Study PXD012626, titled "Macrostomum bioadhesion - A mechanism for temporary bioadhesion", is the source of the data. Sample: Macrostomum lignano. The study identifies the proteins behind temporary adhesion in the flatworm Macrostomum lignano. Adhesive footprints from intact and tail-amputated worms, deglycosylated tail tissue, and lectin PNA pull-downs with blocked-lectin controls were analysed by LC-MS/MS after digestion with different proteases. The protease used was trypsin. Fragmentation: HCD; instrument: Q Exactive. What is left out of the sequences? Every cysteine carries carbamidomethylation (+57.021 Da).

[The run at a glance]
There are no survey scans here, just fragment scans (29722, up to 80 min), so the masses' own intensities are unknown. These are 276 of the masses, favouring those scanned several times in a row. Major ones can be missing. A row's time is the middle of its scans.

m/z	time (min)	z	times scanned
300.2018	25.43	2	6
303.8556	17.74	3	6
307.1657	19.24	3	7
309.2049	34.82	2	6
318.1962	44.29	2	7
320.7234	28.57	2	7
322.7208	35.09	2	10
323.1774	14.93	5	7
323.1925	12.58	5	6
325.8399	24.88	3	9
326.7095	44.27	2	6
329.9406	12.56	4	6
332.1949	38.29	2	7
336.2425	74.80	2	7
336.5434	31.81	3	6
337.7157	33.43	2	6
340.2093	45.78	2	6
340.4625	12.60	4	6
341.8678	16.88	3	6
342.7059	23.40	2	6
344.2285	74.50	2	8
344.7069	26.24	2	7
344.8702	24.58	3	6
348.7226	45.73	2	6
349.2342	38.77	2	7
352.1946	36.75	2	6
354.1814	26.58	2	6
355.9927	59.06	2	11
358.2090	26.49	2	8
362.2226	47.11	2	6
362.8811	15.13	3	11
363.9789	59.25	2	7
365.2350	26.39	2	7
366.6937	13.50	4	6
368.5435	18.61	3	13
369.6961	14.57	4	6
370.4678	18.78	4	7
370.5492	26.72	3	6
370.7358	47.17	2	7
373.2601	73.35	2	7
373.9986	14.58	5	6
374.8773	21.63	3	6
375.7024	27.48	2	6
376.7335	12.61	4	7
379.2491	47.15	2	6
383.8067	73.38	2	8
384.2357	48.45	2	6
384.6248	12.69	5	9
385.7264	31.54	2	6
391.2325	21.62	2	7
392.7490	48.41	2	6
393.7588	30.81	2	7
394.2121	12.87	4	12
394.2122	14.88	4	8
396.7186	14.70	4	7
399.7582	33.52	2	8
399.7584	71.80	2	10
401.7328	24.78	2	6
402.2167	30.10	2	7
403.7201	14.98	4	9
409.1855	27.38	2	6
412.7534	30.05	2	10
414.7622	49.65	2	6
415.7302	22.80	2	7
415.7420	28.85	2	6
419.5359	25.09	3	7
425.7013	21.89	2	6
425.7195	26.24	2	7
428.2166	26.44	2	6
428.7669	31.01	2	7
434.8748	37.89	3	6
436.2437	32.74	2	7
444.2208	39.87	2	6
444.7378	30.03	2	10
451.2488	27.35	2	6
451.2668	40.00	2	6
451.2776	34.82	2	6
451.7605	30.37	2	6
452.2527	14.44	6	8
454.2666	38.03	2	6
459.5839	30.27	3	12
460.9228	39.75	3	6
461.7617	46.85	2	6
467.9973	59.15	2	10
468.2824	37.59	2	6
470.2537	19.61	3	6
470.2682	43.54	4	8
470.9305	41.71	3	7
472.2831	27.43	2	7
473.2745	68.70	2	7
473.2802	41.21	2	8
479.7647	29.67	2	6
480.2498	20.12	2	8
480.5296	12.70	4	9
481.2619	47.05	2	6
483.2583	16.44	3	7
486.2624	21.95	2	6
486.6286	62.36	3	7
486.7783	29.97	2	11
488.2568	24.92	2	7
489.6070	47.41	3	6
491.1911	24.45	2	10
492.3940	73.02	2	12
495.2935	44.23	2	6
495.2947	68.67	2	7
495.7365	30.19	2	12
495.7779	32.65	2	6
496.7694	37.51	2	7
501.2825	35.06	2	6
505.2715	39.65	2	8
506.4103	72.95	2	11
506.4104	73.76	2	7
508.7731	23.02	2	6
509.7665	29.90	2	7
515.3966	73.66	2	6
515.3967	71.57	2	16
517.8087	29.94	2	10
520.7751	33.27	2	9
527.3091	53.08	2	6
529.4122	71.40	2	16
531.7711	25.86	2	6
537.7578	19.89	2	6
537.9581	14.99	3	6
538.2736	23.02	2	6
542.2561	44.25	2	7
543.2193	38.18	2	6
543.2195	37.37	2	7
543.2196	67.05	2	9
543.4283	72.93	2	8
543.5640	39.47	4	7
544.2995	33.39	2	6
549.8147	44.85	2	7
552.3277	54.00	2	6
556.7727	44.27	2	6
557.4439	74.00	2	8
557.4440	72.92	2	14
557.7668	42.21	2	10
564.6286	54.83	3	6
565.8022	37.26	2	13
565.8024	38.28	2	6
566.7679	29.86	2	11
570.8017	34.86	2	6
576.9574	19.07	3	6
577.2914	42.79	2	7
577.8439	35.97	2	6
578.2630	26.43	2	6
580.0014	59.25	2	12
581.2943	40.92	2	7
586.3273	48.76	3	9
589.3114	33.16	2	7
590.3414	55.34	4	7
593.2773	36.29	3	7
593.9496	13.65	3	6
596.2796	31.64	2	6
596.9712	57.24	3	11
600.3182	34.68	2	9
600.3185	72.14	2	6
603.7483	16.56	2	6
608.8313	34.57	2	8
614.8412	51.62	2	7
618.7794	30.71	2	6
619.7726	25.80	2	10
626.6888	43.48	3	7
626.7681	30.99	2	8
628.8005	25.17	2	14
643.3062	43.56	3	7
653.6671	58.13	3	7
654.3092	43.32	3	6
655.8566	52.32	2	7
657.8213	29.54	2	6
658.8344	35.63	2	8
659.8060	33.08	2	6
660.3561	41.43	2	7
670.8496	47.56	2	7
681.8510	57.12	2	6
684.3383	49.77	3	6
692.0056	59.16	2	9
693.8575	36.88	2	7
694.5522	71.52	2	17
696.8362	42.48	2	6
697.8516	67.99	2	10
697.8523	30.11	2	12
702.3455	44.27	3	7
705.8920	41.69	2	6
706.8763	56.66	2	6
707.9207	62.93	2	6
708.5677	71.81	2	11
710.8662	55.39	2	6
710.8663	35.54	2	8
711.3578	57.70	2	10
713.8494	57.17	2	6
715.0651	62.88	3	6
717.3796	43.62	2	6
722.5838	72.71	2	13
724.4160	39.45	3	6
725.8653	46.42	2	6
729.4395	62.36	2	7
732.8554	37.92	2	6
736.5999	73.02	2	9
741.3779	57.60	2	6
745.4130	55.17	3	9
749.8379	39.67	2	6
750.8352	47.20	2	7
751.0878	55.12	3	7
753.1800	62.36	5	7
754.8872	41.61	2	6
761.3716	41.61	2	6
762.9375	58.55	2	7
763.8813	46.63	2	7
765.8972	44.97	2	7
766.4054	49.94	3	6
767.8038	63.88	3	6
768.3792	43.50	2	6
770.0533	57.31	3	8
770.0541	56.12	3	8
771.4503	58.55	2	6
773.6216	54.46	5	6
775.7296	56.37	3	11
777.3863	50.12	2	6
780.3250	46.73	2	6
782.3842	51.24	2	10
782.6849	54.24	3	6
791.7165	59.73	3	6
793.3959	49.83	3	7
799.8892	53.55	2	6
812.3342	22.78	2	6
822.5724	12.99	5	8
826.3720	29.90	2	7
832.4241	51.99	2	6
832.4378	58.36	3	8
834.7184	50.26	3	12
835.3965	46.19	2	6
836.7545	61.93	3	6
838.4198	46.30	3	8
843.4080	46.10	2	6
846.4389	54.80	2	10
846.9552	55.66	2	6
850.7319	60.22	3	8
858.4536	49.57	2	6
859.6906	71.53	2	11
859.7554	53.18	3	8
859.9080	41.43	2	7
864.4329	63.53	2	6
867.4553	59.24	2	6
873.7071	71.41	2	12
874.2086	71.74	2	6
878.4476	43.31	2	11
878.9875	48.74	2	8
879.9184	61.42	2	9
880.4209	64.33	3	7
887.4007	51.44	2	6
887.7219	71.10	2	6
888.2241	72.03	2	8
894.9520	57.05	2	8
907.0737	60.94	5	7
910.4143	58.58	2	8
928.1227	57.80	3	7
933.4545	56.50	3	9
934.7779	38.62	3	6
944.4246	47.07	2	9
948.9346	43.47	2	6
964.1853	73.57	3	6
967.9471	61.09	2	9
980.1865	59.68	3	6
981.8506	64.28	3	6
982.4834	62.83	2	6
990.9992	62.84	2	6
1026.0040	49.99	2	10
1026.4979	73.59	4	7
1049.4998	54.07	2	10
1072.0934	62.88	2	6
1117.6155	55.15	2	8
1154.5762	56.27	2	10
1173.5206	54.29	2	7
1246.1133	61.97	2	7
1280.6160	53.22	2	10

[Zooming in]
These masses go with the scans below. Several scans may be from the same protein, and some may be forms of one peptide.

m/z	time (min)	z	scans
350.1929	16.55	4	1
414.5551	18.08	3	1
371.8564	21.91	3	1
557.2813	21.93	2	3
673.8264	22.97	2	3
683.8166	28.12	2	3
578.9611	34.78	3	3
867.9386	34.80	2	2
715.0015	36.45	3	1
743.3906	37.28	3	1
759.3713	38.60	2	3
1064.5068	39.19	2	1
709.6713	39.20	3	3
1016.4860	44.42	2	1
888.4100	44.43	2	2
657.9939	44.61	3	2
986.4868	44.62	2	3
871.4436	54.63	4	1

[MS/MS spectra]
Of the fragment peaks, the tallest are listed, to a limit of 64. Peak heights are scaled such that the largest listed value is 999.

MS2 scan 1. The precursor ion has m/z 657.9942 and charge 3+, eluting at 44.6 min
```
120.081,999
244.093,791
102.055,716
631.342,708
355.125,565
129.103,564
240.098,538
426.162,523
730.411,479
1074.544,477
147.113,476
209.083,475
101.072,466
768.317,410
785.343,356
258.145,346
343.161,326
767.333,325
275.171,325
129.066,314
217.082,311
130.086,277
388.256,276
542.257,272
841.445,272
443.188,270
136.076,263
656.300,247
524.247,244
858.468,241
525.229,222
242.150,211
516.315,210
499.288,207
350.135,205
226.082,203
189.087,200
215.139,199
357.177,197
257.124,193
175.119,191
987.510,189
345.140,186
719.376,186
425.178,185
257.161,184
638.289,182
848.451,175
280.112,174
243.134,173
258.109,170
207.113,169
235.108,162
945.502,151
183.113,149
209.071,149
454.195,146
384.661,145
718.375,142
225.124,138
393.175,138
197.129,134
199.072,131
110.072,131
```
Top candidate: QQDAVNELSEQVDQLQK, probability 99%
Ion assignments:
| m/z | ion |
|---|---|
| 147.11 | y1 |
| 275.17 | y2 |
| 388.26 | y3 |
| 516.32 | y4 |
| 631.34 | y5 |
| 730.41 | y6 |
| 858.47 | y7 |
| 987.51 | y8 |
| 1074.54 | y9 |
| 257.12 | b2 |
| 443.19 | b4 |
| 542.26 | b5 |
| 656.30 | b6 |
| 785.34 | b7 |
| 129.10 | y1-H2O |
| 130.09 | y1-NH3 |
| 257.16 | y2-H2O |
| 258.15 | y2-NH3 |
| 499.29 | y4-NH3 |
| 841.45 | y7-NH3 |
| 240.10 | b2-NH3 |
| 355.13 | b3-NH3 |
| 425.18 | b4-H2O |
| 426.16 | b4-NH3 |
| 524.25 | b5-H2O |
| 525.23 | b5-NH3 |
| 638.29 | b6-H2O |
| 767.33 | b7-H2O |
| 768.32 | b7-NH3 |
| 101.07 | a1 |
| 189.09 | internal SE-CO |
| 199.07 | internal SE-H2O |
| 215.14 | internal EL-CO |
| 217.08 | internal SE |
| 225.12 | internal EL-H2O |
| 242.15 | internal QL |
| 243.13 | internal EL |
| 244.09 | internal QD |
| 258.11 | internal EQ |
| 343.16 | internal VNE |
| 345.14 | internal SEQ |
| 357.18 | internal NEL |
| 102.06 | imm E |

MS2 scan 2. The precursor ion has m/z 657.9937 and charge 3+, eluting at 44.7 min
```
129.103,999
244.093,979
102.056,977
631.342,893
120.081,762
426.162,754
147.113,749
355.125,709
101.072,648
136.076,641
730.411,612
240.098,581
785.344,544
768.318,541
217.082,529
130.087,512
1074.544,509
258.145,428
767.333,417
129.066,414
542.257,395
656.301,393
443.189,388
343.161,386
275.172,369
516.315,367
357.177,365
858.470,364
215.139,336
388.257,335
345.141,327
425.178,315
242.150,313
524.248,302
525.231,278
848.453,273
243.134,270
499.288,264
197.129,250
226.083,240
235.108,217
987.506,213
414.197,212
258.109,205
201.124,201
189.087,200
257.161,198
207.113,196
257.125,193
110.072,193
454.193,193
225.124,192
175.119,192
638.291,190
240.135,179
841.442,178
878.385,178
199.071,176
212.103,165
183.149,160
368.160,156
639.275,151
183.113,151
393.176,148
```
The same precursor as scan 1 and at about the same time. Shared peaks include that scan's y2, y3, y4, y5, y6, y7, y8 and y9.
Top candidate: QQDAVNELSEQVDQLQK, probability 99%
Ion assignments:
| m/z | ion |
|---|---|
| 147.11 | y1 |
| 275.17 | y2 |
| 388.26 | y3 |
| 516.32 | y4 |
| 631.34 | y5 |
| 730.41 | y6 |
| 858.47 | y7 |
| 987.51 | y8 |
| 1074.54 | y9 |
| 257.13 | b2 |
| 443.19 | b4 |
| 542.26 | b5 |
| 656.30 | b6 |
| 785.34 | b7 |
| 129.10 | y1-H2O |
| 130.09 | y1-NH3 |
| 257.16 | y2-H2O |
| 258.15 | y2-NH3 |
| 499.29 | y4-NH3 |
| 841.44 | y7-NH3 |
| 240.10 | b2-NH3 |
| 355.13 | b3-NH3 |
| 425.18 | b4-H2O |
| 426.16 | b4-NH3 |
| 524.25 | b5-H2O |
| 525.23 | b5-NH3 |
| 638.29 | b6-H2O |
| 639.28 | b6-NH3 |
| 767.33 | b7-H2O |
| 768.32 | b7-NH3 |
| 101.07 | a1 |
| 183.11 | internal LS-H2O |
| 189.09 | internal SE-CO |
| 199.07 | internal SE-H2O |
| 201.12 | internal LS |
| 215.14 | internal EL-CO |
| 217.08 | internal SE |
| 225.12 | internal EL-H2O |
| 242.15 | internal QL |
| 243.13 | internal EL |
| 244.09 | internal QD |
| 258.11 | internal EQ |
| 343.16 | internal VNE |
| 345.14 | internal SEQ |
| 357.18 | internal NEL |
| 414.20 | internal QDAV |
| 102.06 | imm E |

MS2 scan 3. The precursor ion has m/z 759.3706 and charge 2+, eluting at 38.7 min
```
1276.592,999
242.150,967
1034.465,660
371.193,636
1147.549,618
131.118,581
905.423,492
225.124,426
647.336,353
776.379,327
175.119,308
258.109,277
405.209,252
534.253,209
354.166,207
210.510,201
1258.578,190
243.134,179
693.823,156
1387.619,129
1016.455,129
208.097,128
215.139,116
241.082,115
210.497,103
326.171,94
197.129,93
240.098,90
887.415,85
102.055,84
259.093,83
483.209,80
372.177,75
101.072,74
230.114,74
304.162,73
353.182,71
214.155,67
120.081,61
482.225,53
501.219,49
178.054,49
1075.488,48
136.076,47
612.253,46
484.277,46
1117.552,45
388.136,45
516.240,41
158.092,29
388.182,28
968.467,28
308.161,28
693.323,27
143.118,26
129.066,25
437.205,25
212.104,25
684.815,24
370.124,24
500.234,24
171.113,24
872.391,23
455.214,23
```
Top candidate: IQELEEELETER, probability 99%
Ion assignments:
| m/z | ion |
|---|---|
| 175.12 | y1 |
| 304.16 | y2 |
| 405.21 | y3 |
| 534.25 | y4 |
| 647.34 | y5 |
| 776.38 | y6 |
| 905.42 | y7 |
| 1034.47 | y8 |
| 1147.55 | y9 |
| 1276.59 | y10 |
| 242.15 | b2 |
| 371.19 | b3 |
| 484.28 | b4 |
| 158.09 | y1-NH3 |
| 388.18 | y3-NH3 |
| 516.24 | y4-H2O |
| 887.42 | y7-H2O |
| 1016.46 | y8-H2O |
| 1258.58 | y10-H2O |
| 1387.62 | y11-NH3 |
| 693.82 | y11-H2O²⁺ |
| 225.12 | b2-NH3 |
| 353.18 | b3-H2O |
| 354.17 | b3-NH3 |
| 214.16 | a2 |
| 215.14 | internal EL-CO |
| 230.11 | internal QE-CO |
| 240.10 | internal QE-H2O |
| 241.08 | internal EE-H2O |
| 243.13 | internal EL |
| 258.11 | internal QE |
| 259.09 | internal EE |
| 370.12 | internal EEE-H2O |
| 372.18 | internal ELE |
| 388.14 | internal EEE |
| 500.23 | internal QELE |
| 501.22 | internal ELEE |
| 101.07 | imm Q |
| 102.06 | imm E |

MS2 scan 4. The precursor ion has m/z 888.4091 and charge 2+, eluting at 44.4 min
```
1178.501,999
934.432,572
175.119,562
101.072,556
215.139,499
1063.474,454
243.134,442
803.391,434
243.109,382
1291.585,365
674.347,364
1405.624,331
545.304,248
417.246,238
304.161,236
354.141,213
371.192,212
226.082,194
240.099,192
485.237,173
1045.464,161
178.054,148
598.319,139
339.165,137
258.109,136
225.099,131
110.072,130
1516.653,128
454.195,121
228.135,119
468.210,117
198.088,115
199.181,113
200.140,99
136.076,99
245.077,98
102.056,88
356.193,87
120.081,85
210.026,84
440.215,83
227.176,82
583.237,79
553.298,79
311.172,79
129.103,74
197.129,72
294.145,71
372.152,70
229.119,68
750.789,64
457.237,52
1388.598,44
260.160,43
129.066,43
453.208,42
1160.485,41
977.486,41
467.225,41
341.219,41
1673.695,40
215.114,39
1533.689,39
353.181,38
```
Top candidate: LEQNLDEMEEQLER, probability 99%
Ion assignments:
| m/z | ion |
|---|---|
| 175.12 | y1 |
| 304.16 | y2 |
| 417.25 | y3 |
| 545.30 | y4 |
| 674.35 | y5 |
| 803.39 | y6 |
| 934.43 | y7 |
| 1063.47 | y8 |
| 1178.50 | y9 |
| 1291.59 | y10 |
| 1405.62 | y11 |
| 1533.69 | y12 |
| 243.13 | b2 |
| 371.19 | b3 |
| 485.24 | b4 |
| 598.32 | b5 |
| 1045.46 | y8-H2O |
| 1160.49 | y9-H2O |
| 1388.60 | y11-NH3 |
| 1516.65 | y12-NH3 |
| 353.18 | b3-H2O |
| 467.23 | b4-H2O |
| 468.21 | b4-NH3 |
| 215.14 | a2 |
| 200.14 | internal NL-CO |
| 215.11 | internal QN-CO |
| 228.14 | internal NL |
| 229.12 | internal LD |
| 240.10 | internal EQ-H2O |
| 243.11 | internal QN |
| 245.08 | internal DE |
| 258.11 | internal EQ |
| 354.14 | internal EQN-H2O |
| 356.19 | internal QNL |
| 372.15 | internal EQN |
| 101.07 | imm Q |
| 102.06 | imm E |

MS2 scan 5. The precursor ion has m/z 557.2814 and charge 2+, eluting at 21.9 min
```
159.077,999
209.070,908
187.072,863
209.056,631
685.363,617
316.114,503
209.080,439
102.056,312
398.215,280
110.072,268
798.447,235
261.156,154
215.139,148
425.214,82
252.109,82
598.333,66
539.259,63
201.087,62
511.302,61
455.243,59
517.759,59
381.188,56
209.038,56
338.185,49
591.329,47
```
Top candidate: DAELSSLHNK, probability 99%
Ion assignments:
| m/z | ion |
|---|---|
| 261.16 | y2 |
| 398.22 | y3 |
| 511.30 | y4 |
| 598.33 | y5 |
| 685.36 | y6 |
| 798.45 | y7 |
| 187.07 | b2 |
| 316.11 | b3 |
| 381.19 | y3-NH3 |
| 455.24 | y8-H2O²⁺ |
| 159.08 | a2 |
| 201.09 | internal AE |
| 252.11 | internal HN |
| 338.19 | internal SLH |
| 425.21 | internal SSLH |
| 102.06 | imm E |
| 110.07 | imm H |

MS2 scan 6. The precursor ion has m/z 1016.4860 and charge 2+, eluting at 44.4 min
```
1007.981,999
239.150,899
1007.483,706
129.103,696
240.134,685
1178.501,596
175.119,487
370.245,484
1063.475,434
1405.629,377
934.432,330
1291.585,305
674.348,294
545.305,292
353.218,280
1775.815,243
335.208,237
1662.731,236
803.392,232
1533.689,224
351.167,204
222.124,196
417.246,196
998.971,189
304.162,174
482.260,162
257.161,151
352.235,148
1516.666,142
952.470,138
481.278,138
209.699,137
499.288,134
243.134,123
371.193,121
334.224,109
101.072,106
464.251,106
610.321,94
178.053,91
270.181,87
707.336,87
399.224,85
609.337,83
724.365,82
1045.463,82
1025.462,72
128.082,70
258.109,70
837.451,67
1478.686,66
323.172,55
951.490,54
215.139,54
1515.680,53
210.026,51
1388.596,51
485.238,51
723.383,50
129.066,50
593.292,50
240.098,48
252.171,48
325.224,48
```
Compared with scan 4, this peptide measures about 256.15 Da heavier. The peaks in common include that scan's y5, y6, y7, y8, y9, y10, y11 and y12. Shifted by that mass: scan 4's b2 to 499.29 (b4 here).
Top candidate: QKLEQNLDEMEEQLER, probability 99%
Ion assignments:
| m/z | ion |
|---|---|
| 175.12 | y1 |
| 304.16 | y2 |
| 417.25 | y3 |
| 545.31 | y4 |
| 674.35 | y5 |
| 803.39 | y6 |
| 934.43 | y7 |
| 1063.48 | y8 |
| 1178.50 | y9 |
| 1291.59 | y10 |
| 1405.63 | y11 |
| 1533.69 | y12 |
| 1662.73 | y13 |
| 1775.82 | y14 |
| 257.16 | b2 |
| 370.25 | b3 |
| 499.29 | b4 |
| 1045.46 | y8-H2O |
| 1388.60 | y11-NH3 |
| 1515.68 | y12-H2O |
| 1516.67 | y12-NH3 |
| 239.15 | b2-H2O |
| 240.13 | b2-NH3 |
| 352.24 | b3-H2O |
| 353.22 | b3-NH3 |
| 481.28 | b4-H2O |
| 482.26 | b4-NH3 |
| 609.34 | b5-H2O |
| 610.32 | b5-NH3 |
| 723.38 | b6-H2O |
| 724.37 | b6-NH3 |
| 837.45 | b7-NH3 |
| 951.49 | b8-H2O |
| 101.07 | a1 |
| 1007.48 | p-H2O²⁺ |
| 1007.98 | p-NH3²⁺ |
| 215.14 | internal LE-CO |
| 240.10 | internal EQ-H2O |
| 243.13 | internal LE |
| 258.11 | internal EQ |
| 371.19 | internal LEQ |
| 485.24 | internal LEQN |

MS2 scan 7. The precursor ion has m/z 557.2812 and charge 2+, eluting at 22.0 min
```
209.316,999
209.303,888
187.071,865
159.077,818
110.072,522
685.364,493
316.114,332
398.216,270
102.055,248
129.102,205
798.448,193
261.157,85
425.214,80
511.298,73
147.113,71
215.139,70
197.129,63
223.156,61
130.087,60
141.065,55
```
The same precursor as scan 5 and at about the same time. The peaks in common include that scan's b2, b3, y2, y3, y4, y6 and y7.
Top candidate: DAELSSLHNK, probability 99%
Ion assignments:
| m/z | ion |
|---|---|
| 147.11 | y1 |
| 261.16 | y2 |
| 398.22 | y3 |
| 511.30 | y4 |
| 685.36 | y6 |
| 798.45 | y7 |
| 187.07 | b2 |
| 316.11 | b3 |
| 129.10 | y1-H2O |
| 130.09 | y1-NH3 |
| 159.08 | a2 |
| 425.21 | internal SSLH |
| 102.06 | imm E |
| 110.07 | imm H |

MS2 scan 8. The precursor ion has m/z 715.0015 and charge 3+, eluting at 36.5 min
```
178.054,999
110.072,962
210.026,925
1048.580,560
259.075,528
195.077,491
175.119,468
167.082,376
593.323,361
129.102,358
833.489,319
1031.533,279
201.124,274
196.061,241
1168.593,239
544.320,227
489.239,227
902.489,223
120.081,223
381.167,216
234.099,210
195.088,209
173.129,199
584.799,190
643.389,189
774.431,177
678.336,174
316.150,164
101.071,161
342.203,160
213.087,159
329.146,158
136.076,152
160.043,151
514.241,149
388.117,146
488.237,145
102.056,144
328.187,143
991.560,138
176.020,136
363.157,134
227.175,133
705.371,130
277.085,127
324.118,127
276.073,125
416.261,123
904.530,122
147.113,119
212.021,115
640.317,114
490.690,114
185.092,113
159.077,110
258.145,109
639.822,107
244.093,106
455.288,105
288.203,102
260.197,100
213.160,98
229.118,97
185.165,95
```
Top candidate: EM[Oxidation]EDNVLQHEQMVQQLR, probability 99%
Ion assignments:
| m/z | ion |
|---|---|
| 175.12 | y1 |
| 288.20 | y2 |
| 416.26 | y3 |
| 544.32 | y4 |
| 643.39 | y5 |
| 774.43 | y6 |
| 902.49 | y7 |
| 1031.53 | y8 |
| 1168.59 | y9 |
| 584.80 | y9²⁺ |
| 705.37 | y11²⁺ |
| 277.09 | b2 |
| 639.82 | y10-H2O²⁺ |
| 640.32 | y10-NH3²⁺ |
| 213.09 | b2-CH4SO |
| 259.08 | b2-H2O |
| 388.12 | b3-H2O |
| 102.06 | a1 |
| 329.15 | internal DNV |
| 101.07 | imm Q |
| 110.07 | imm H |

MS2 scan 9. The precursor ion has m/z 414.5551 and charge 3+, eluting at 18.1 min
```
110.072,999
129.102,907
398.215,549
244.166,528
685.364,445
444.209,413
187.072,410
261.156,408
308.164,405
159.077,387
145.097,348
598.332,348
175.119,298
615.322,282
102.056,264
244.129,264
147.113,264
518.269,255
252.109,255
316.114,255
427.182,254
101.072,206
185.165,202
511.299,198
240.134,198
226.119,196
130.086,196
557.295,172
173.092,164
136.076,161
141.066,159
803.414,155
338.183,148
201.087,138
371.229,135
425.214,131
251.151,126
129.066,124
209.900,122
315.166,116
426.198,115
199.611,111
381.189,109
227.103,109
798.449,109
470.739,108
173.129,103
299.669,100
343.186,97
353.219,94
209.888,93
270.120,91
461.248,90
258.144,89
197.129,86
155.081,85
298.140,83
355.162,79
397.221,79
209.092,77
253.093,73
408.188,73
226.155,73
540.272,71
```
Relative to scan 5, the neutral mass is about 128.10 Da heavier. Recurring here: scan 5's y2, y3, y4, y5, y6 and y7. Moved by the same mass: scan 5's b2 to 315.17 (b3 here), b3 to 444.21 (b4 here).
Top candidate: KDAELSSLHNK, probability 99%
Ion assignments:
| m/z | ion |
|---|---|
| 147.11 | y1 |
| 261.16 | y2 |
| 398.22 | y3 |
| 199.61 | y3²⁺ |
| 511.30 | y4 |
| 598.33 | y5 |
| 299.67 | y5²⁺ |
| 685.36 | y6 |
| 343.19 | y6²⁺ |
| 798.45 | y7 |
| 244.13 | b2 |
| 315.17 | b3 |
| 444.21 | b4 |
| 557.30 | b5 |
| 129.10 | y1-H2O |
| 130.09 | y1-NH3 |
| 381.19 | y3-NH3 |
| 226.12 | b2-H2O |
| 227.10 | b2-NH3 |
| 298.14 | b3-NH3 |
| 426.20 | b4-H2O |
| 427.18 | b4-NH3 |
| 540.27 | b5-NH3 |
| 159.08 | internal DA-CO |
| 173.09 | internal AE-CO |
| 187.07 | internal DA |
| 201.09 | internal AE |
| 251.15 | internal LH |
| 252.11 | internal HN |
| 316.11 | internal DAE |
| 338.18 | internal SLH |
| 425.21 | internal SSLH |
| 102.06 | imm E |
| 110.07 | imm H |

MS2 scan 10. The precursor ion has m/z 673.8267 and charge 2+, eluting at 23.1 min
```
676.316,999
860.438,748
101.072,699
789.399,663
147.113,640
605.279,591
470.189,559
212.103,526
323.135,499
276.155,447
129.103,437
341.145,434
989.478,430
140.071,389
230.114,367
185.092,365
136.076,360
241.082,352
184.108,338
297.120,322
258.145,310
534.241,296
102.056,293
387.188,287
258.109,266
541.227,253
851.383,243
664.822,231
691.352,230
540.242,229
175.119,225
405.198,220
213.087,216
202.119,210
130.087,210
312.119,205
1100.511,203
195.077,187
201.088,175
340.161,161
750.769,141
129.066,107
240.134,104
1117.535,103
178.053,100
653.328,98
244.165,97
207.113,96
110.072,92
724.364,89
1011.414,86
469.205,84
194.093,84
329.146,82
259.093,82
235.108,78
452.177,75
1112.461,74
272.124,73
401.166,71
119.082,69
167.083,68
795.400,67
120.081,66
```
Top candidate: QTQEALAAEEEK, probability 99%
Ion assignments:
| m/z | ion |
|---|---|
| 147.11 | y1 |
| 276.16 | y2 |
| 405.20 | y3 |
| 534.24 | y4 |
| 605.28 | y5 |
| 676.32 | y6 |
| 789.40 | y7 |
| 860.44 | y8 |
| 989.48 | y9 |
| 1117.54 | y10 |
| 230.11 | b2 |
| 129.10 | y1-H2O |
| 130.09 | y1-NH3 |
| 258.15 | y2-H2O |
| 387.19 | y3-H2O |
| 1100.51 | y10-NH3 |
| 212.10 | b2-H2O |
| 213.09 | b2-NH3 |
| 340.16 | b3-H2O |
| 341.15 | b3-NH3 |
| 469.21 | b4-H2O |
| 470.19 | b4-NH3 |
| 540.24 | b5-H2O |
| 541.23 | b5-NH3 |
| 653.33 | b6-H2O |
| 724.36 | b7-H2O |
| 795.40 | b8-H2O |
| 101.07 | a1 |
| 202.12 | a2 |
| 664.82 | p-H2O²⁺ |
| 201.09 | internal EA |
| 241.08 | internal EE-H2O |
| 258.11 | internal QE |
| 259.09 | internal EE |
| 272.12 | internal AAE |
| 329.15 | internal QEA |
| 401.17 | internal AAEE |
| 102.06 | imm E |

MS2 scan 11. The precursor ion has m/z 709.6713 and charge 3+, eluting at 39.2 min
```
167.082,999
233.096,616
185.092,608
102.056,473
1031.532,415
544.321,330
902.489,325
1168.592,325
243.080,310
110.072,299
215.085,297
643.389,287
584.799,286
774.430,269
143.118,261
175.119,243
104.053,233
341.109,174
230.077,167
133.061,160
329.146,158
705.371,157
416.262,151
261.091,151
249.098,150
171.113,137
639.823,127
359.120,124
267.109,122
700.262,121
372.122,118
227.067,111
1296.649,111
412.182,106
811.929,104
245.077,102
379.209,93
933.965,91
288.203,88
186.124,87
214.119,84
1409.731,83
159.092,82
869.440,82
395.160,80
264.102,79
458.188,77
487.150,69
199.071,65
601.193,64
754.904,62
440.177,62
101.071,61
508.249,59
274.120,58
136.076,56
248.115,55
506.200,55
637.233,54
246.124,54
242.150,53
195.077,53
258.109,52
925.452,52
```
Against scan 8, the neutral mass is about 15.99 Da lighter. The peaks in common include that scan's y4, y5, y6, y7, y8, y9, y9²⁺ and y11²⁺. Moved by the same mass: that scan's b2 to 261.09.
Top candidate: EMEDNVLQHEQMVQQLR, probability 99%
Ion assignments:
| m/z | ion |
|---|---|
| 175.12 | y1 |
| 288.20 | y2 |
| 416.26 | y3 |
| 544.32 | y4 |
| 643.39 | y5 |
| 774.43 | y6 |
| 902.49 | y7 |
| 1031.53 | y8 |
| 1168.59 | y9 |
| 584.80 | y9²⁺ |
| 1296.65 | y10 |
| 1409.73 | y11 |
| 705.37 | y11²⁺ |
| 754.90 | y12²⁺ |
| 811.93 | y13²⁺ |
| 869.44 | y14²⁺ |
| 933.97 | y15²⁺ |
| 261.09 | b2 |
| 379.21 | y6-NH3²⁺ |
| 639.82 | y10-H2O²⁺ |
| 925.45 | y15-NH3²⁺ |
| 243.08 | b2-H2O |
| 372.12 | b3-H2O |
| 487.15 | b4-H2O |
| 601.19 | b5-H2O |
| 700.26 | b6-H2O |
| 102.06 | a1 |
| 233.10 | a2 |
| 186.12 | internal NV-CO |
| 214.12 | internal NV |
| 227.07 | internal ED-H2O |
| 230.08 | internal DN |
| 242.15 | internal LQ |
| 245.08 | internal ED |
| 249.10 | internal HE-H2O |
| 258.11 | internal EQ |
| 267.11 | internal HE |
| 329.15 | internal DNV |
| 341.11 | internal EDN-H2O |
| 359.12 | internal EDN |
| 458.19 | internal EDNV |
| 508.25 | internal LQHE |
| 101.07 | imm Q |
| 104.05 | imm M |
| 110.07 | imm H |

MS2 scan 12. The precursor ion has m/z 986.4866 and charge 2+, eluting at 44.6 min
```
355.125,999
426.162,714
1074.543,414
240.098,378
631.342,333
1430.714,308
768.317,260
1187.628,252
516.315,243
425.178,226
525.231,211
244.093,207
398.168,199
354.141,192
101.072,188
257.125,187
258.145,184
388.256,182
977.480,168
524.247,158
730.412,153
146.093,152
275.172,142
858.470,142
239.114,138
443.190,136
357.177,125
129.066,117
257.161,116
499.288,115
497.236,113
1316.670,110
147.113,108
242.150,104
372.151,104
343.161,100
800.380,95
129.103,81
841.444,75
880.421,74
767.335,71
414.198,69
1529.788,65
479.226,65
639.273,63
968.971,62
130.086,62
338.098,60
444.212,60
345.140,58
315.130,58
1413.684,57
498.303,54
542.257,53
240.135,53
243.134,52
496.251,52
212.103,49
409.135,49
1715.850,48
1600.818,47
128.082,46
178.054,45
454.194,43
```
The same neutral mass as scan 2, in a different charge state and at about the same time. The peaks in common include scan 2's y1, y2, y3, y4, y5, y6, y7 and y9.
Top candidate: QQDAVNELSEQVDQLQK, probability 99%
Ion assignments:
| m/z | ion |
|---|---|
| 147.11 | y1 |
| 275.17 | y2 |
| 388.26 | y3 |
| 516.32 | y4 |
| 631.34 | y5 |
| 730.41 | y6 |
| 858.47 | y7 |
| 1074.54 | y9 |
| 1187.63 | y10 |
| 1316.67 | y11 |
| 1430.71 | y12 |
| 1529.79 | y13 |
| 1600.82 | y14 |
| 1715.85 | y15 |
| 257.13 | b2 |
| 372.15 | b3 |
| 443.19 | b4 |
| 542.26 | b5 |
| 129.10 | y1-H2O |
| 130.09 | y1-NH3 |
| 257.16 | y2-H2O |
| 258.15 | y2-NH3 |
| 498.30 | y4-H2O |
| 499.29 | y4-NH3 |
| 841.44 | y7-NH3 |
| 1413.68 | y12-NH3 |
| 239.11 | b2-H2O |
| 240.10 | b2-NH3 |
| 354.14 | b3-H2O |
| 355.13 | b3-NH3 |
| 425.18 | b4-H2O |
| 426.16 | b4-NH3 |
| 524.25 | b5-H2O |
| 525.23 | b5-NH3 |
| 639.27 | b6-NH3 |
| 767.34 | b7-H2O |
| 768.32 | b7-NH3 |
| 880.42 | b8-H2O |
| 101.07 | a1 |
| 977.48 | p-H2O²⁺ |
| 242.15 | internal QL |
| 243.13 | internal EL |
| 244.09 | internal QD |
| 315.13 | internal QDA |
| 343.16 | internal VNE |
| 345.14 | internal SEQ |
| 357.18 | internal NEL |
| 414.20 | internal QDAV |
| 444.21 | internal NELS |

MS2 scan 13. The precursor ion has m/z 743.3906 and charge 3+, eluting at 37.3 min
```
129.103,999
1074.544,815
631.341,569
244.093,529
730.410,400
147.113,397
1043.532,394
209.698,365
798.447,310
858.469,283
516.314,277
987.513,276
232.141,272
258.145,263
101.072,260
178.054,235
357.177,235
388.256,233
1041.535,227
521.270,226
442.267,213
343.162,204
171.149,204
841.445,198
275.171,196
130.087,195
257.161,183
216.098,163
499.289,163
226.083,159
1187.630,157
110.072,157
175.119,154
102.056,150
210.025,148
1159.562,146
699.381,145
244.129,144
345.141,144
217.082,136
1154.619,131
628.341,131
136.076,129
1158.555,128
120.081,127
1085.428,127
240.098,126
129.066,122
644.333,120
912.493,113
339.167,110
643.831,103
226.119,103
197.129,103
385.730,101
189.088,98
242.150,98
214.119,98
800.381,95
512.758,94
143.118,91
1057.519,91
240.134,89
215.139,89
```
Compared with scan 1, this peptide measures about 256.19 Da heavier. Recurring here: scan 1's y2, y3, y4, y5, y6, y7, y8 and y9. Shifted by that mass: that scan's b4 to 699.38 (b6 here), b5 to 798.45 (b7 here), b6 to 912.49 (b8 here), b7 to 1041.54 (b9 here).
Top candidate: KKQQDAVNELSEQVDQLQK, probability 99%
Ion assignments:
| m/z | ion |
|---|---|
| 147.11 | y1 |
| 275.17 | y2 |
| 388.26 | y3 |
| 516.31 | y4 |
| 631.34 | y5 |
| 730.41 | y6 |
| 858.47 | y7 |
| 987.51 | y8 |
| 1074.54 | y9 |
| 1187.63 | y10 |
| 129.10 | b2²⁺ |
| 257.16 | b4²⁺ |
| 628.34 | b5 |
| 699.38 | b6 |
| 798.45 | b7 |
| 912.49 | b8 |
| 1041.54 | b9 |
| 521.27 | b9²⁺ |
| 1154.62 | b10 |
| 130.09 | y1-NH3 |
| 258.15 | y2-NH3 |
| 499.29 | y4-NH3 |
| 841.45 | y7-NH3 |
| 1057.52 | y9-NH3 |
| 512.76 | b9-NH3²⁺ |
| 189.09 | internal SE-CO |
| 214.12 | internal VN |
| 216.10 | internal QD-CO |
| 217.08 | internal SE |
| 242.15 | internal QL |
| 244.09 | internal QD |
| 339.17 | internal NEL-H2O |
| 343.16 | internal VNE |
| 345.14 | internal SEQ |
| 357.18 | internal NEL |
| 101.07 | imm Q |
| 102.06 | imm E |

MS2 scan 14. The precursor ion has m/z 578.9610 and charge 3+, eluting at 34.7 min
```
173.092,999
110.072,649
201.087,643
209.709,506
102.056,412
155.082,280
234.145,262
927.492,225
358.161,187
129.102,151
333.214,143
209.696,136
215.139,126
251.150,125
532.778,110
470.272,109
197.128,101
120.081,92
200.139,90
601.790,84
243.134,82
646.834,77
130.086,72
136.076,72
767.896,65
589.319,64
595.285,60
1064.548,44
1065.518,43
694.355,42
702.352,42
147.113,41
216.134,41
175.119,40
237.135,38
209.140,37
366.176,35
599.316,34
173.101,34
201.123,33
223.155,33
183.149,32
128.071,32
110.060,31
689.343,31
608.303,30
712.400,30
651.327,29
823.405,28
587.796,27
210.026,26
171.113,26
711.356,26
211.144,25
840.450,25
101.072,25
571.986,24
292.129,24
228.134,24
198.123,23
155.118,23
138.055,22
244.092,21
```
Top candidate: AELEDLHSQLEHVSK, probability 99%
Ion assignments:
| m/z | ion |
|---|---|
| 147.11 | y1 |
| 234.15 | y2 |
| 333.21 | y3 |
| 470.27 | y4 |
| 599.32 | y5 |
| 712.40 | y6 |
| 927.49 | y8 |
| 1064.55 | y9 |
| 532.78 | y9²⁺ |
| 589.32 | y10²⁺ |
| 646.83 | y11²⁺ |
| 711.36 | y12²⁺ |
| 767.90 | y13²⁺ |
| 201.09 | b2 |
| 129.10 | y1-H2O |
| 130.09 | y1-NH3 |
| 216.13 | y2-H2O |
| 702.35 | y12-H2O²⁺ |
| 173.09 | a2 |
| 209.14 | internal HV-CO |
| 215.14 | internal EL-CO |
| 223.16 | internal LH-CO |
| 237.14 | internal HV |
| 243.13 | internal EL |
| 251.15 | internal LH |
| 358.16 | internal LED |
| 366.18 | internal DLH |
| 101.07 | imm Q |
| 102.06 | imm E |
| 110.07 | imm H |

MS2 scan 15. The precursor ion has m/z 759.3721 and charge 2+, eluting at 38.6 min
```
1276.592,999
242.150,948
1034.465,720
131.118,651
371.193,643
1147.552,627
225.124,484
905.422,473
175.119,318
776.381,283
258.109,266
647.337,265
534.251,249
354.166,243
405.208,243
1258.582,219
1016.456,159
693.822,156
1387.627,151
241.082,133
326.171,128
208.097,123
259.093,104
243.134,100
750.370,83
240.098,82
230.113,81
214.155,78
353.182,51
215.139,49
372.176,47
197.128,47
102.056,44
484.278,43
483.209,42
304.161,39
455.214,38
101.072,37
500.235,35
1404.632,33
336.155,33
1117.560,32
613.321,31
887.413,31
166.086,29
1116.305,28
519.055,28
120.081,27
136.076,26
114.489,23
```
Same precursor as scan 3 and at about the same time. Recurring here: scan 3's y3, y4, y5, y6, y7, y8, y9 and y10.
Top candidate: IQELEEELETER, probability 99%
Ion assignments:
| m/z | ion |
|---|---|
| 175.12 | y1 |
| 304.16 | y2 |
| 405.21 | y3 |
| 534.25 | y4 |
| 647.34 | y5 |
| 776.38 | y6 |
| 905.42 | y7 |
| 1034.47 | y8 |
| 1147.55 | y9 |
| 1276.59 | y10 |
| 242.15 | b2 |
| 371.19 | b3 |
| 484.28 | b4 |
| 613.32 | b5 |
| 887.41 | y7-H2O |
| 1016.46 | y8-H2O |
| 1258.58 | y10-H2O |
| 1387.63 | y11-NH3 |
| 693.82 | y11-H2O²⁺ |
| 225.12 | b2-NH3 |
| 353.18 | b3-H2O |
| 354.17 | b3-NH3 |
| 214.16 | a2 |
| 750.37 | p-H2O²⁺ |
| 215.14 | internal EL-CO |
| 230.11 | internal QE-CO |
| 240.10 | internal QE-H2O |
| 241.08 | internal EE-H2O |
| 243.13 | internal EL |
| 258.11 | internal QE |
| 259.09 | internal EE |
| 372.18 | internal ELE |
| 500.24 | internal QELE |
| 101.07 | imm Q |
| 102.06 | imm E |

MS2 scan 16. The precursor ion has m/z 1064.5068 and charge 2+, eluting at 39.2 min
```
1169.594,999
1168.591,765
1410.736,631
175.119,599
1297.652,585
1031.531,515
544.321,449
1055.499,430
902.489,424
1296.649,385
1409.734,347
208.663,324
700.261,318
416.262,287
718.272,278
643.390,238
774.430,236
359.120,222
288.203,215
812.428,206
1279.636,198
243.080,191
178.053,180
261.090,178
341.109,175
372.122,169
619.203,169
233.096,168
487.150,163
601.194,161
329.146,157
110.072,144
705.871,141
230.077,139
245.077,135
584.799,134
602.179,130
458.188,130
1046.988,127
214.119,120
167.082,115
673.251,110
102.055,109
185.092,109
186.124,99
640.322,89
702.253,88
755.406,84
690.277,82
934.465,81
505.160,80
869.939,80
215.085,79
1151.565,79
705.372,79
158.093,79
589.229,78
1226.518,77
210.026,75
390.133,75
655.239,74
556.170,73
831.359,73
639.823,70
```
Top candidate: EMEDNVLQHEQMVQQLR via the M+1 peak, probability 98%
Ion assignments:
| m/z | ion |
|---|---|
| 175.12 | y1 |
| 288.20 | y2 |
| 416.26 | y3 |
| 544.32 | y4 |
| 643.39 | y5 |
| 774.43 | y6 |
| 902.49 | y7 |
| 1031.53 | y8 |
| 1168.59 | y9 |
| 584.80 | y9²⁺ |
| 1296.65 | y10 |
| 1409.73 | y11 |
| 705.37 | y11²⁺ |
| 261.09 | b2 |
| 390.13 | b3 |
| 505.16 | b4 |
| 619.20 | b5 |
| 718.27 | b6 |
| 831.36 | b7 |
| 158.09 | y1-NH3 |
| 1151.57 | y9-NH3 |
| 639.82 | y10-H2O²⁺ |
| 243.08 | b2-H2O |
| 372.12 | b3-H2O |
| 487.15 | b4-H2O |
| 601.19 | b5-H2O |
| 602.18 | b5-NH3 |
| 700.26 | b6-H2O |
| 102.06 | a1 |
| 233.10 | a2 |
| 690.28 | a6 |
| 1055.50 | p-NH3²⁺ |
| 186.12 | internal NV-CO |
| 214.12 | internal NV |
| 230.08 | internal DN |
| 245.08 | internal ED |
| 329.15 | internal DNV |
| 341.11 | internal EDN-H2O |
| 359.12 | internal EDN |
| 458.19 | internal EDNV |
| 110.07 | imm H |
| 640.32 | y10-H2O²⁺ isotope |
| 705.87 | y11²⁺ isotope |
| 1169.59 | y9 isotope |
| 1297.65 | y10 isotope |
| 1410.74 | y11 isotope |

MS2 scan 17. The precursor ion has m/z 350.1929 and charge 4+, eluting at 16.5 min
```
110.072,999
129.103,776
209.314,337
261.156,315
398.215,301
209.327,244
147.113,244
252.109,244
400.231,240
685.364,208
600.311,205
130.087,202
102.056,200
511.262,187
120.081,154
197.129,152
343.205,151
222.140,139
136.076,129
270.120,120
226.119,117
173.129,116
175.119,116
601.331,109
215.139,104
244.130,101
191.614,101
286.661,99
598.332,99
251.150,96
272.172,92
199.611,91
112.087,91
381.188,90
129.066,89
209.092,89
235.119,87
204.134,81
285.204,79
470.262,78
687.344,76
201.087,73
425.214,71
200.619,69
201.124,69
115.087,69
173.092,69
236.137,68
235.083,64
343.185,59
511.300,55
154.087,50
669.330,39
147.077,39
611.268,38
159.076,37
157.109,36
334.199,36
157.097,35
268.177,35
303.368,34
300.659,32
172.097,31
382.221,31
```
Against scan 9, the neutral mass is about 156.10 Da heavier. The peaks in common include that scan's y1, y2, y3, y3²⁺, y4, y5, y6 and y6²⁺. Moved by the same mass: scan 9's b2 to 400.23 (b3 here), b4 to 600.31 (b5 here).
Top candidate: RKDAELSSLHNK, probability 99%
Ion assignments:
| m/z | ion |
|---|---|
| 147.11 | y1 |
| 261.16 | y2 |
| 398.22 | y3 |
| 199.61 | y3²⁺ |
| 511.30 | y4 |
| 598.33 | y5 |
| 685.36 | y6 |
| 343.19 | y6²⁺ |
| 285.20 | b2 |
| 400.23 | b3 |
| 200.62 | b3²⁺ |
| 236.14 | b4²⁺ |
| 600.31 | b5 |
| 300.66 | b5²⁺ |
| 129.10 | y1-H2O |
| 130.09 | y1-NH3 |
| 244.13 | y2-NH3 |
| 381.19 | y3-NH3 |
| 268.18 | b2-NH3 |
| 382.22 | b3-H2O |
| 191.61 | b3-H2O²⁺ |
| 173.09 | internal AE-CO |
| 173.13 | internal LS-CO |
| 201.09 | internal AE |
| 201.12 | internal LS |
| 251.15 | internal LH |
| 252.11 | internal HN |
| 425.21 | internal SSLH |
| 102.06 | imm E |
| 110.07 | imm H |
| 112.09 | imm R-NH3 |

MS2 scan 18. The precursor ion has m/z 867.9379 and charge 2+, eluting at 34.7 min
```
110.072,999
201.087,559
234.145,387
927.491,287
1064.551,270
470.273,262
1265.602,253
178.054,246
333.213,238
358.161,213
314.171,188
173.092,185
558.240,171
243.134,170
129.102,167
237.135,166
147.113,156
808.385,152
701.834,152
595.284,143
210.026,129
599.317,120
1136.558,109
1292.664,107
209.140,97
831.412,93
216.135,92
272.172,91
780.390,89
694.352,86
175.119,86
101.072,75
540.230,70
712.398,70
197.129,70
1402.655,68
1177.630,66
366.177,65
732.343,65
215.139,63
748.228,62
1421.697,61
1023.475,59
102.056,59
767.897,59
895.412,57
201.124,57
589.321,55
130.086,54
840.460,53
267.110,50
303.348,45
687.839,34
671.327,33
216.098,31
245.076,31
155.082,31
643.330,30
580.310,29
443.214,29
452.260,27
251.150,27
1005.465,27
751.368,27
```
Same neutral mass as scan 14, at another charge and at about the same time. Shared peaks include that scan's y3, y4, y5, y6, y8, y9, y10²⁺ and y13²⁺.
Top candidate: AELEDLHSQLEHVSK, probability 99%
Ion assignments:
| m/z | ion |
|---|---|
| 147.11 | y1 |
| 234.15 | y2 |
| 333.21 | y3 |
| 470.27 | y4 |
| 599.32 | y5 |
| 712.40 | y6 |
| 840.46 | y7 |
| 927.49 | y8 |
| 1064.55 | y9 |
| 1177.63 | y10 |
| 589.32 | y10²⁺ |
| 1292.66 | y11 |
| 1421.70 | y12 |
| 767.90 | y13²⁺ |
| 201.09 | b2 |
| 314.17 | b3 |
| 443.21 | b4 |
| 558.24 | b5 |
| 671.33 | b6 |
| 808.39 | b7 |
| 895.41 | b8 |
| 1023.48 | b9 |
| 1136.56 | b10 |
| 1265.60 | b11 |
| 1402.66 | b12 |
| 701.83 | b12²⁺ |
| 751.37 | b13²⁺ |
| 129.10 | y1-H2O |
| 130.09 | y1-NH3 |
| 216.14 | y2-H2O |
| 452.26 | y4-H2O |
| 580.31 | y10-H2O²⁺ |
| 540.23 | b5-H2O |
| 1005.47 | b9-H2O |
| 173.09 | a2 |
| 643.33 | a6 |
| 780.39 | a7 |
| 209.14 | internal HV-CO |
| 215.14 | internal EL-CO |
| 216.10 | internal SQ |
| 237.14 | internal HV |
| 243.13 | internal EL |
| 245.08 | internal ED |
| 251.15 | internal LH |
| 267.11 | internal EH |
| 358.16 | internal LED |
| 366.18 | internal DLH |
| 101.07 | imm Q |
| 102.06 | imm E |
| 110.07 | imm H |

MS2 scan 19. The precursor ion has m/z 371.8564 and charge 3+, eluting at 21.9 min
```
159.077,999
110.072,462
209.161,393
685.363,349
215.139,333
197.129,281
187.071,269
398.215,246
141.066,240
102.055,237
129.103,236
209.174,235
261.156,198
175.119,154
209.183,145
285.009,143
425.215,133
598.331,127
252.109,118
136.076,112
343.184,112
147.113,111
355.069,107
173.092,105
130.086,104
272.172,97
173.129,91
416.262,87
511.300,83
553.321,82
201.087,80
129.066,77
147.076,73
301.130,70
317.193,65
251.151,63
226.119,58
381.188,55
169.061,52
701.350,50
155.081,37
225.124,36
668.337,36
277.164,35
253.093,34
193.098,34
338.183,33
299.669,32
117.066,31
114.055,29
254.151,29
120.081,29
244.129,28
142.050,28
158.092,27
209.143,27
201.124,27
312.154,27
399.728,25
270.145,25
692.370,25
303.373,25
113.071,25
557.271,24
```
The same neutral mass as scan 7, in a different charge state and at about the same time. Shared peaks include that scan's b2, y1, y2, y3, y4 and y6.
Top candidate: DAELSSLHNK, probability 99%
Ion assignments:
| m/z | ion |
|---|---|
| 147.11 | y1 |
| 261.16 | y2 |
| 398.22 | y3 |
| 511.30 | y4 |
| 598.33 | y5 |
| 299.67 | y5²⁺ |
| 685.36 | y6 |
| 343.18 | y6²⁺ |
| 399.73 | y7²⁺ |
| 187.07 | b2 |
| 129.10 | y1-H2O |
| 130.09 | y1-NH3 |
| 244.13 | y2-NH3 |
| 381.19 | y3-NH3 |
| 668.34 | y6-NH3 |
| 169.06 | b2-H2O |
| 159.08 | a2 |
| 173.09 | internal AE-CO |
| 173.13 | internal LS-CO |
| 201.09 | internal AE |
| 201.12 | internal LS |
| 251.15 | internal LH |
| 252.11 | internal HN |
| 338.18 | internal SLH |
| 425.22 | internal SSLH |
| 102.06 | imm E |
| 110.07 | imm H |

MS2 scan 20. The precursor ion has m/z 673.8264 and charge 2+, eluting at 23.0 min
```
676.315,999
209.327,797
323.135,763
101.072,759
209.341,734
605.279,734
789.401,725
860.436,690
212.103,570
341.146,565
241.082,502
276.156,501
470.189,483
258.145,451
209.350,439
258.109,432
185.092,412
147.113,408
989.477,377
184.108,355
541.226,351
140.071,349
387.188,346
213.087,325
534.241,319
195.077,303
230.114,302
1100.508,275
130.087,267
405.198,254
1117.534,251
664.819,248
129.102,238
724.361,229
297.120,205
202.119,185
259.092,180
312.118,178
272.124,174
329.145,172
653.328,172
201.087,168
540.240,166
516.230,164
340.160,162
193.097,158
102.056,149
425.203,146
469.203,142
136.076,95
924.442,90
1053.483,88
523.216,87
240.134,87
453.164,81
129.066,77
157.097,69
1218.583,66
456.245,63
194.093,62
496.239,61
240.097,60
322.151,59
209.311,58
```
Same precursor as scan 10 and at about the same time. The peaks in common include scan 10's y3, y4, y5, y6, y7, y8, y9 and y10.
Top candidate: QTQEALAAEEEK, probability 99%
Ion assignments:
| m/z | ion |
|---|---|
| 147.11 | y1 |
| 276.16 | y2 |
| 405.20 | y3 |
| 534.24 | y4 |
| 605.28 | y5 |
| 676.32 | y6 |
| 789.40 | y7 |
| 860.44 | y8 |
| 989.48 | y9 |
| 1117.53 | y10 |
| 1218.58 | y11 |
| 230.11 | b2 |
| 129.10 | y1-H2O |
| 130.09 | y1-NH3 |
| 258.15 | y2-H2O |
| 387.19 | y3-H2O |
| 516.23 | y4-H2O |
| 1100.51 | y10-NH3 |
| 212.10 | b2-H2O |
| 213.09 | b2-NH3 |
| 340.16 | b3-H2O |
| 341.15 | b3-NH3 |
| 469.20 | b4-H2O |
| 470.19 | b4-NH3 |
| 540.24 | b5-H2O |
| 541.23 | b5-NH3 |
| 653.33 | b6-H2O |
| 724.36 | b7-H2O |
| 924.44 | b9-H2O |
| 1053.48 | b10-H2O |
| 101.07 | a1 |
| 202.12 | a2 |
| 664.82 | p-H2O²⁺ |
| 201.09 | internal EA |
| 240.10 | internal QE-H2O |
| 241.08 | internal EE-H2O |
| 258.11 | internal QE |
| 259.09 | internal EE |
| 272.12 | internal AAE |
| 329.15 | internal QEA |
| 102.06 | imm E |

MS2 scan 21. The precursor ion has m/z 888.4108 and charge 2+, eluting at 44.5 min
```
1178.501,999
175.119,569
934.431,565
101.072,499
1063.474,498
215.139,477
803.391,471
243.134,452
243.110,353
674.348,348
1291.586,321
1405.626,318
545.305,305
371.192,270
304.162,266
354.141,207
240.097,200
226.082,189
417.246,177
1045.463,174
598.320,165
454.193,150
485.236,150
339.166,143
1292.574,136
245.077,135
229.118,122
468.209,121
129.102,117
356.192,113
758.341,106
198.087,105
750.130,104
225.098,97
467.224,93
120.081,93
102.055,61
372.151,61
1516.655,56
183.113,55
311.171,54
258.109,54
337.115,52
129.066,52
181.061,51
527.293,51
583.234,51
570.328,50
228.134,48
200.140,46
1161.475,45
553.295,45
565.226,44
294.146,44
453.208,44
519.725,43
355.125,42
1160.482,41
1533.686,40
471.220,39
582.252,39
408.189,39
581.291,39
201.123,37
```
Same precursor as scan 4 and at about the same time. The peaks in common include scan 4's y5, y6, y7, y8, y9, y10, y11 and y12.
Top candidate: LEQNLDEMEEQLER, probability 99%
Ion assignments:
| m/z | ion |
|---|---|
| 175.12 | y1 |
| 304.16 | y2 |
| 417.25 | y3 |
| 545.31 | y4 |
| 674.35 | y5 |
| 803.39 | y6 |
| 934.43 | y7 |
| 1063.47 | y8 |
| 1178.50 | y9 |
| 1291.59 | y10 |
| 1405.63 | y11 |
| 1533.69 | y12 |
| 243.13 | b2 |
| 371.19 | b3 |
| 485.24 | b4 |
| 598.32 | b5 |
| 527.29 | y4-H2O |
| 1045.46 | y8-H2O |
| 1160.48 | y9-H2O |
| 1161.48 | y9-NH3 |
| 1516.66 | y12-NH3 |
| 758.34 | y12-H2O²⁺ |
| 467.22 | b4-H2O |
| 468.21 | b4-NH3 |
| 581.29 | b5-NH3 |
| 215.14 | a2 |
| 570.33 | a5 |
| 200.14 | internal NL-CO |
| 201.12 | internal LD-CO |
| 228.13 | internal NL |
| 229.12 | internal LD |
| 240.10 | internal EQ-H2O |
| 243.11 | internal QN |
| 245.08 | internal DE |
| 258.11 | internal EQ |
| 354.14 | internal EQN-H2O |
| 356.19 | internal QNL |
| 372.15 | internal EQN |
| 471.22 | internal QNLD |
| 101.07 | imm Q |
| 102.06 | imm E |

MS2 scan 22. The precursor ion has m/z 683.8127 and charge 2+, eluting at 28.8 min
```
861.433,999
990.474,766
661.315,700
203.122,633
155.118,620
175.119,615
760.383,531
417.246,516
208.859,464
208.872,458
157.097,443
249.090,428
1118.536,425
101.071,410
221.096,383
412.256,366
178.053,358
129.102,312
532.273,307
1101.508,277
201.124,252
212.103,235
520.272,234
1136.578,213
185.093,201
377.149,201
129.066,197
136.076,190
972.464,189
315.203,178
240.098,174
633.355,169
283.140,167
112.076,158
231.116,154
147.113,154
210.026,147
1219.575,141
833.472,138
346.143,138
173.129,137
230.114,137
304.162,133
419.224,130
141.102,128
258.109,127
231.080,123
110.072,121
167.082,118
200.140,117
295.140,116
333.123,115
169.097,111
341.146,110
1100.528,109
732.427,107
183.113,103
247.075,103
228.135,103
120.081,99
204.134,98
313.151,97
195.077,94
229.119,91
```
Top candidate: M[Oxidation]TQETVEDLER, probability 99%
Ion assignments:
| m/z | ion |
|---|---|
| 175.12 | y1 |
| 304.16 | y2 |
| 417.25 | y3 |
| 532.27 | y4 |
| 661.32 | y5 |
| 760.38 | y6 |
| 861.43 | y7 |
| 990.47 | y8 |
| 1118.54 | y9 |
| 1219.58 | y10 |
| 249.09 | b2 |
| 377.15 | b3 |
| 972.46 | y8-H2O |
| 1100.53 | y9-H2O |
| 1101.51 | y9-NH3 |
| 185.09 | b2-CH4SO |
| 231.08 | b2-H2O |
| 313.15 | b3-CH4SO |
| 221.10 | a2 |
| 173.13 | internal TV-CO |
| 183.11 | internal TV-H2O |
| 201.12 | internal TV |
| 212.10 | internal TQ-H2O |
| 229.12 | internal VE |
| 230.11 | internal TQ |
| 240.10 | internal QE-H2O |
| 258.11 | internal QE |
| 101.07 | imm Q |

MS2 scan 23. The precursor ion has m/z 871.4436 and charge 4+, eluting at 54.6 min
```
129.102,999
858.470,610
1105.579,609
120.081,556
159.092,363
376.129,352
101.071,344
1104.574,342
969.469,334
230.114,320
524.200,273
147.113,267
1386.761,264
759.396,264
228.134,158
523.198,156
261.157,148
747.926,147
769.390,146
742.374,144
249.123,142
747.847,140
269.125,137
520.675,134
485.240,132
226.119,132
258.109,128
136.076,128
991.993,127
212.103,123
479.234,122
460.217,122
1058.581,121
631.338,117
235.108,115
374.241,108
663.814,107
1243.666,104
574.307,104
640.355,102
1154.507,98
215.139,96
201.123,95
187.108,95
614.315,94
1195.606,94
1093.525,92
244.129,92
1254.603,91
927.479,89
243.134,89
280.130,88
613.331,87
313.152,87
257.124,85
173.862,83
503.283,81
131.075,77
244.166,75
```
Top candidate: QRQQVEAELEDVADKLEEQGGATVVQQELNK via the M+1 peak, probability 90%
Ion assignments:
| m/z | ion |
|---|---|
| 147.11 | y1 |
| 261.16 | y2 |
| 374.24 | y3 |
| 503.28 | y4 |
| 631.34 | y5 |
| 759.40 | y6 |
| 858.47 | y7 |
| 1058.58 | y9 |
| 1243.67 | y12 |
| 640.36 | b5 |
| 769.39 | b6 |
| 969.47 | b8 |
| 485.24 | b8²⁺ |
| 663.81 | b11²⁺ |
| 129.10 | y1-H2O |
| 244.13 | y2-NH3 |
| 613.33 | y5-H2O |
| 614.32 | y5-NH3 |
| 742.37 | y6-NH3 |
| 927.48 | y17-NH3²⁺ |
| 1254.60 | b23-NH3²⁺ |
| 101.07 | a1 |
| 212.10 | internal GAT-H2O |
| 230.11 | internal GAT |

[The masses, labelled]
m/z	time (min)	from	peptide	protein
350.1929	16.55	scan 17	RKDAELSSLHNK	Myosin heavy chain (A0A267EE99)
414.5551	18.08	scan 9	KDAELSSLHNK	Myosin heavy chain (A0A267EE99)
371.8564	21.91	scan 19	DAELSSLHNK	Myosin heavy chain (A0A267EE99)
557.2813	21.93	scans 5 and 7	DAELSSLHNK	Myosin heavy chain (A0A267EE99)
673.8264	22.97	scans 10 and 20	QTQEALAAEEEK	Myosin heavy chain (A0A267EE99)
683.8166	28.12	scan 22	M[Oxidation]TQETVEDLER	Myosin heavy chain (A0A267EE99)
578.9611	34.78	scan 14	AELEDLHSQLEHVSK	Myosin heavy chain (A0A267EE99)
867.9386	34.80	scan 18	AELEDLHSQLEHVSK	Myosin heavy chain (A0A267EE99)
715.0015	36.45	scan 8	EM[Oxidation]EDNVLQHEQMVQQLR	Myosin heavy chain (A0A267EE99)
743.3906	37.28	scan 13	KKQQDAVNELSEQVDQLQK	Myosin heavy chain (A0A267EE99)
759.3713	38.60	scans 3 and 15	IQELEEELETER	Myosin heavy chain (A0A267EE99)
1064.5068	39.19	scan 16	EMEDNVLQHEQMVQQLR via the M+1 peak	Myosin heavy chain (A0A267EE99)
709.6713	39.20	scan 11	EMEDNVLQHEQMVQQLR	Myosin heavy chain (A0A267EE99)
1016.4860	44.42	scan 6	QKLEQNLDEMEEQLER	Myosin heavy chain (A0A267EE99)
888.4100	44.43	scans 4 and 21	LEQNLDEMEEQLER	Myosin heavy chain (A0A267EE99)
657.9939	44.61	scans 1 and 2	QQDAVNELSEQVDQLQK	Myosin heavy chain (A0A267EE99)
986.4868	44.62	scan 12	QQDAVNELSEQVDQLQK	Myosin heavy chain (A0A267EE99)
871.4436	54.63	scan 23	QRQQVEAELEDVADKLEEQGGATVVQQELNK via the M+1 peak	Myosin heavy chain (A0A267EE99)

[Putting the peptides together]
- Scans 1, 2, 3, 4, 5, 6, 7, 8, 9, 10, 11, 12, 13, 14, 15, 16, 17, 18, 19, 20, 21, 22 and 23: 13 peptides of Myosin heavy chain (BOX15_Mlig030327g1, A0A267EE99). These scans cover residues 1002-1013, 1022-1037, 1058-1068, 1079-1090, 1112-1123, 1132-1162, 1174-1209 and 1223-1237 of its 1943 residues.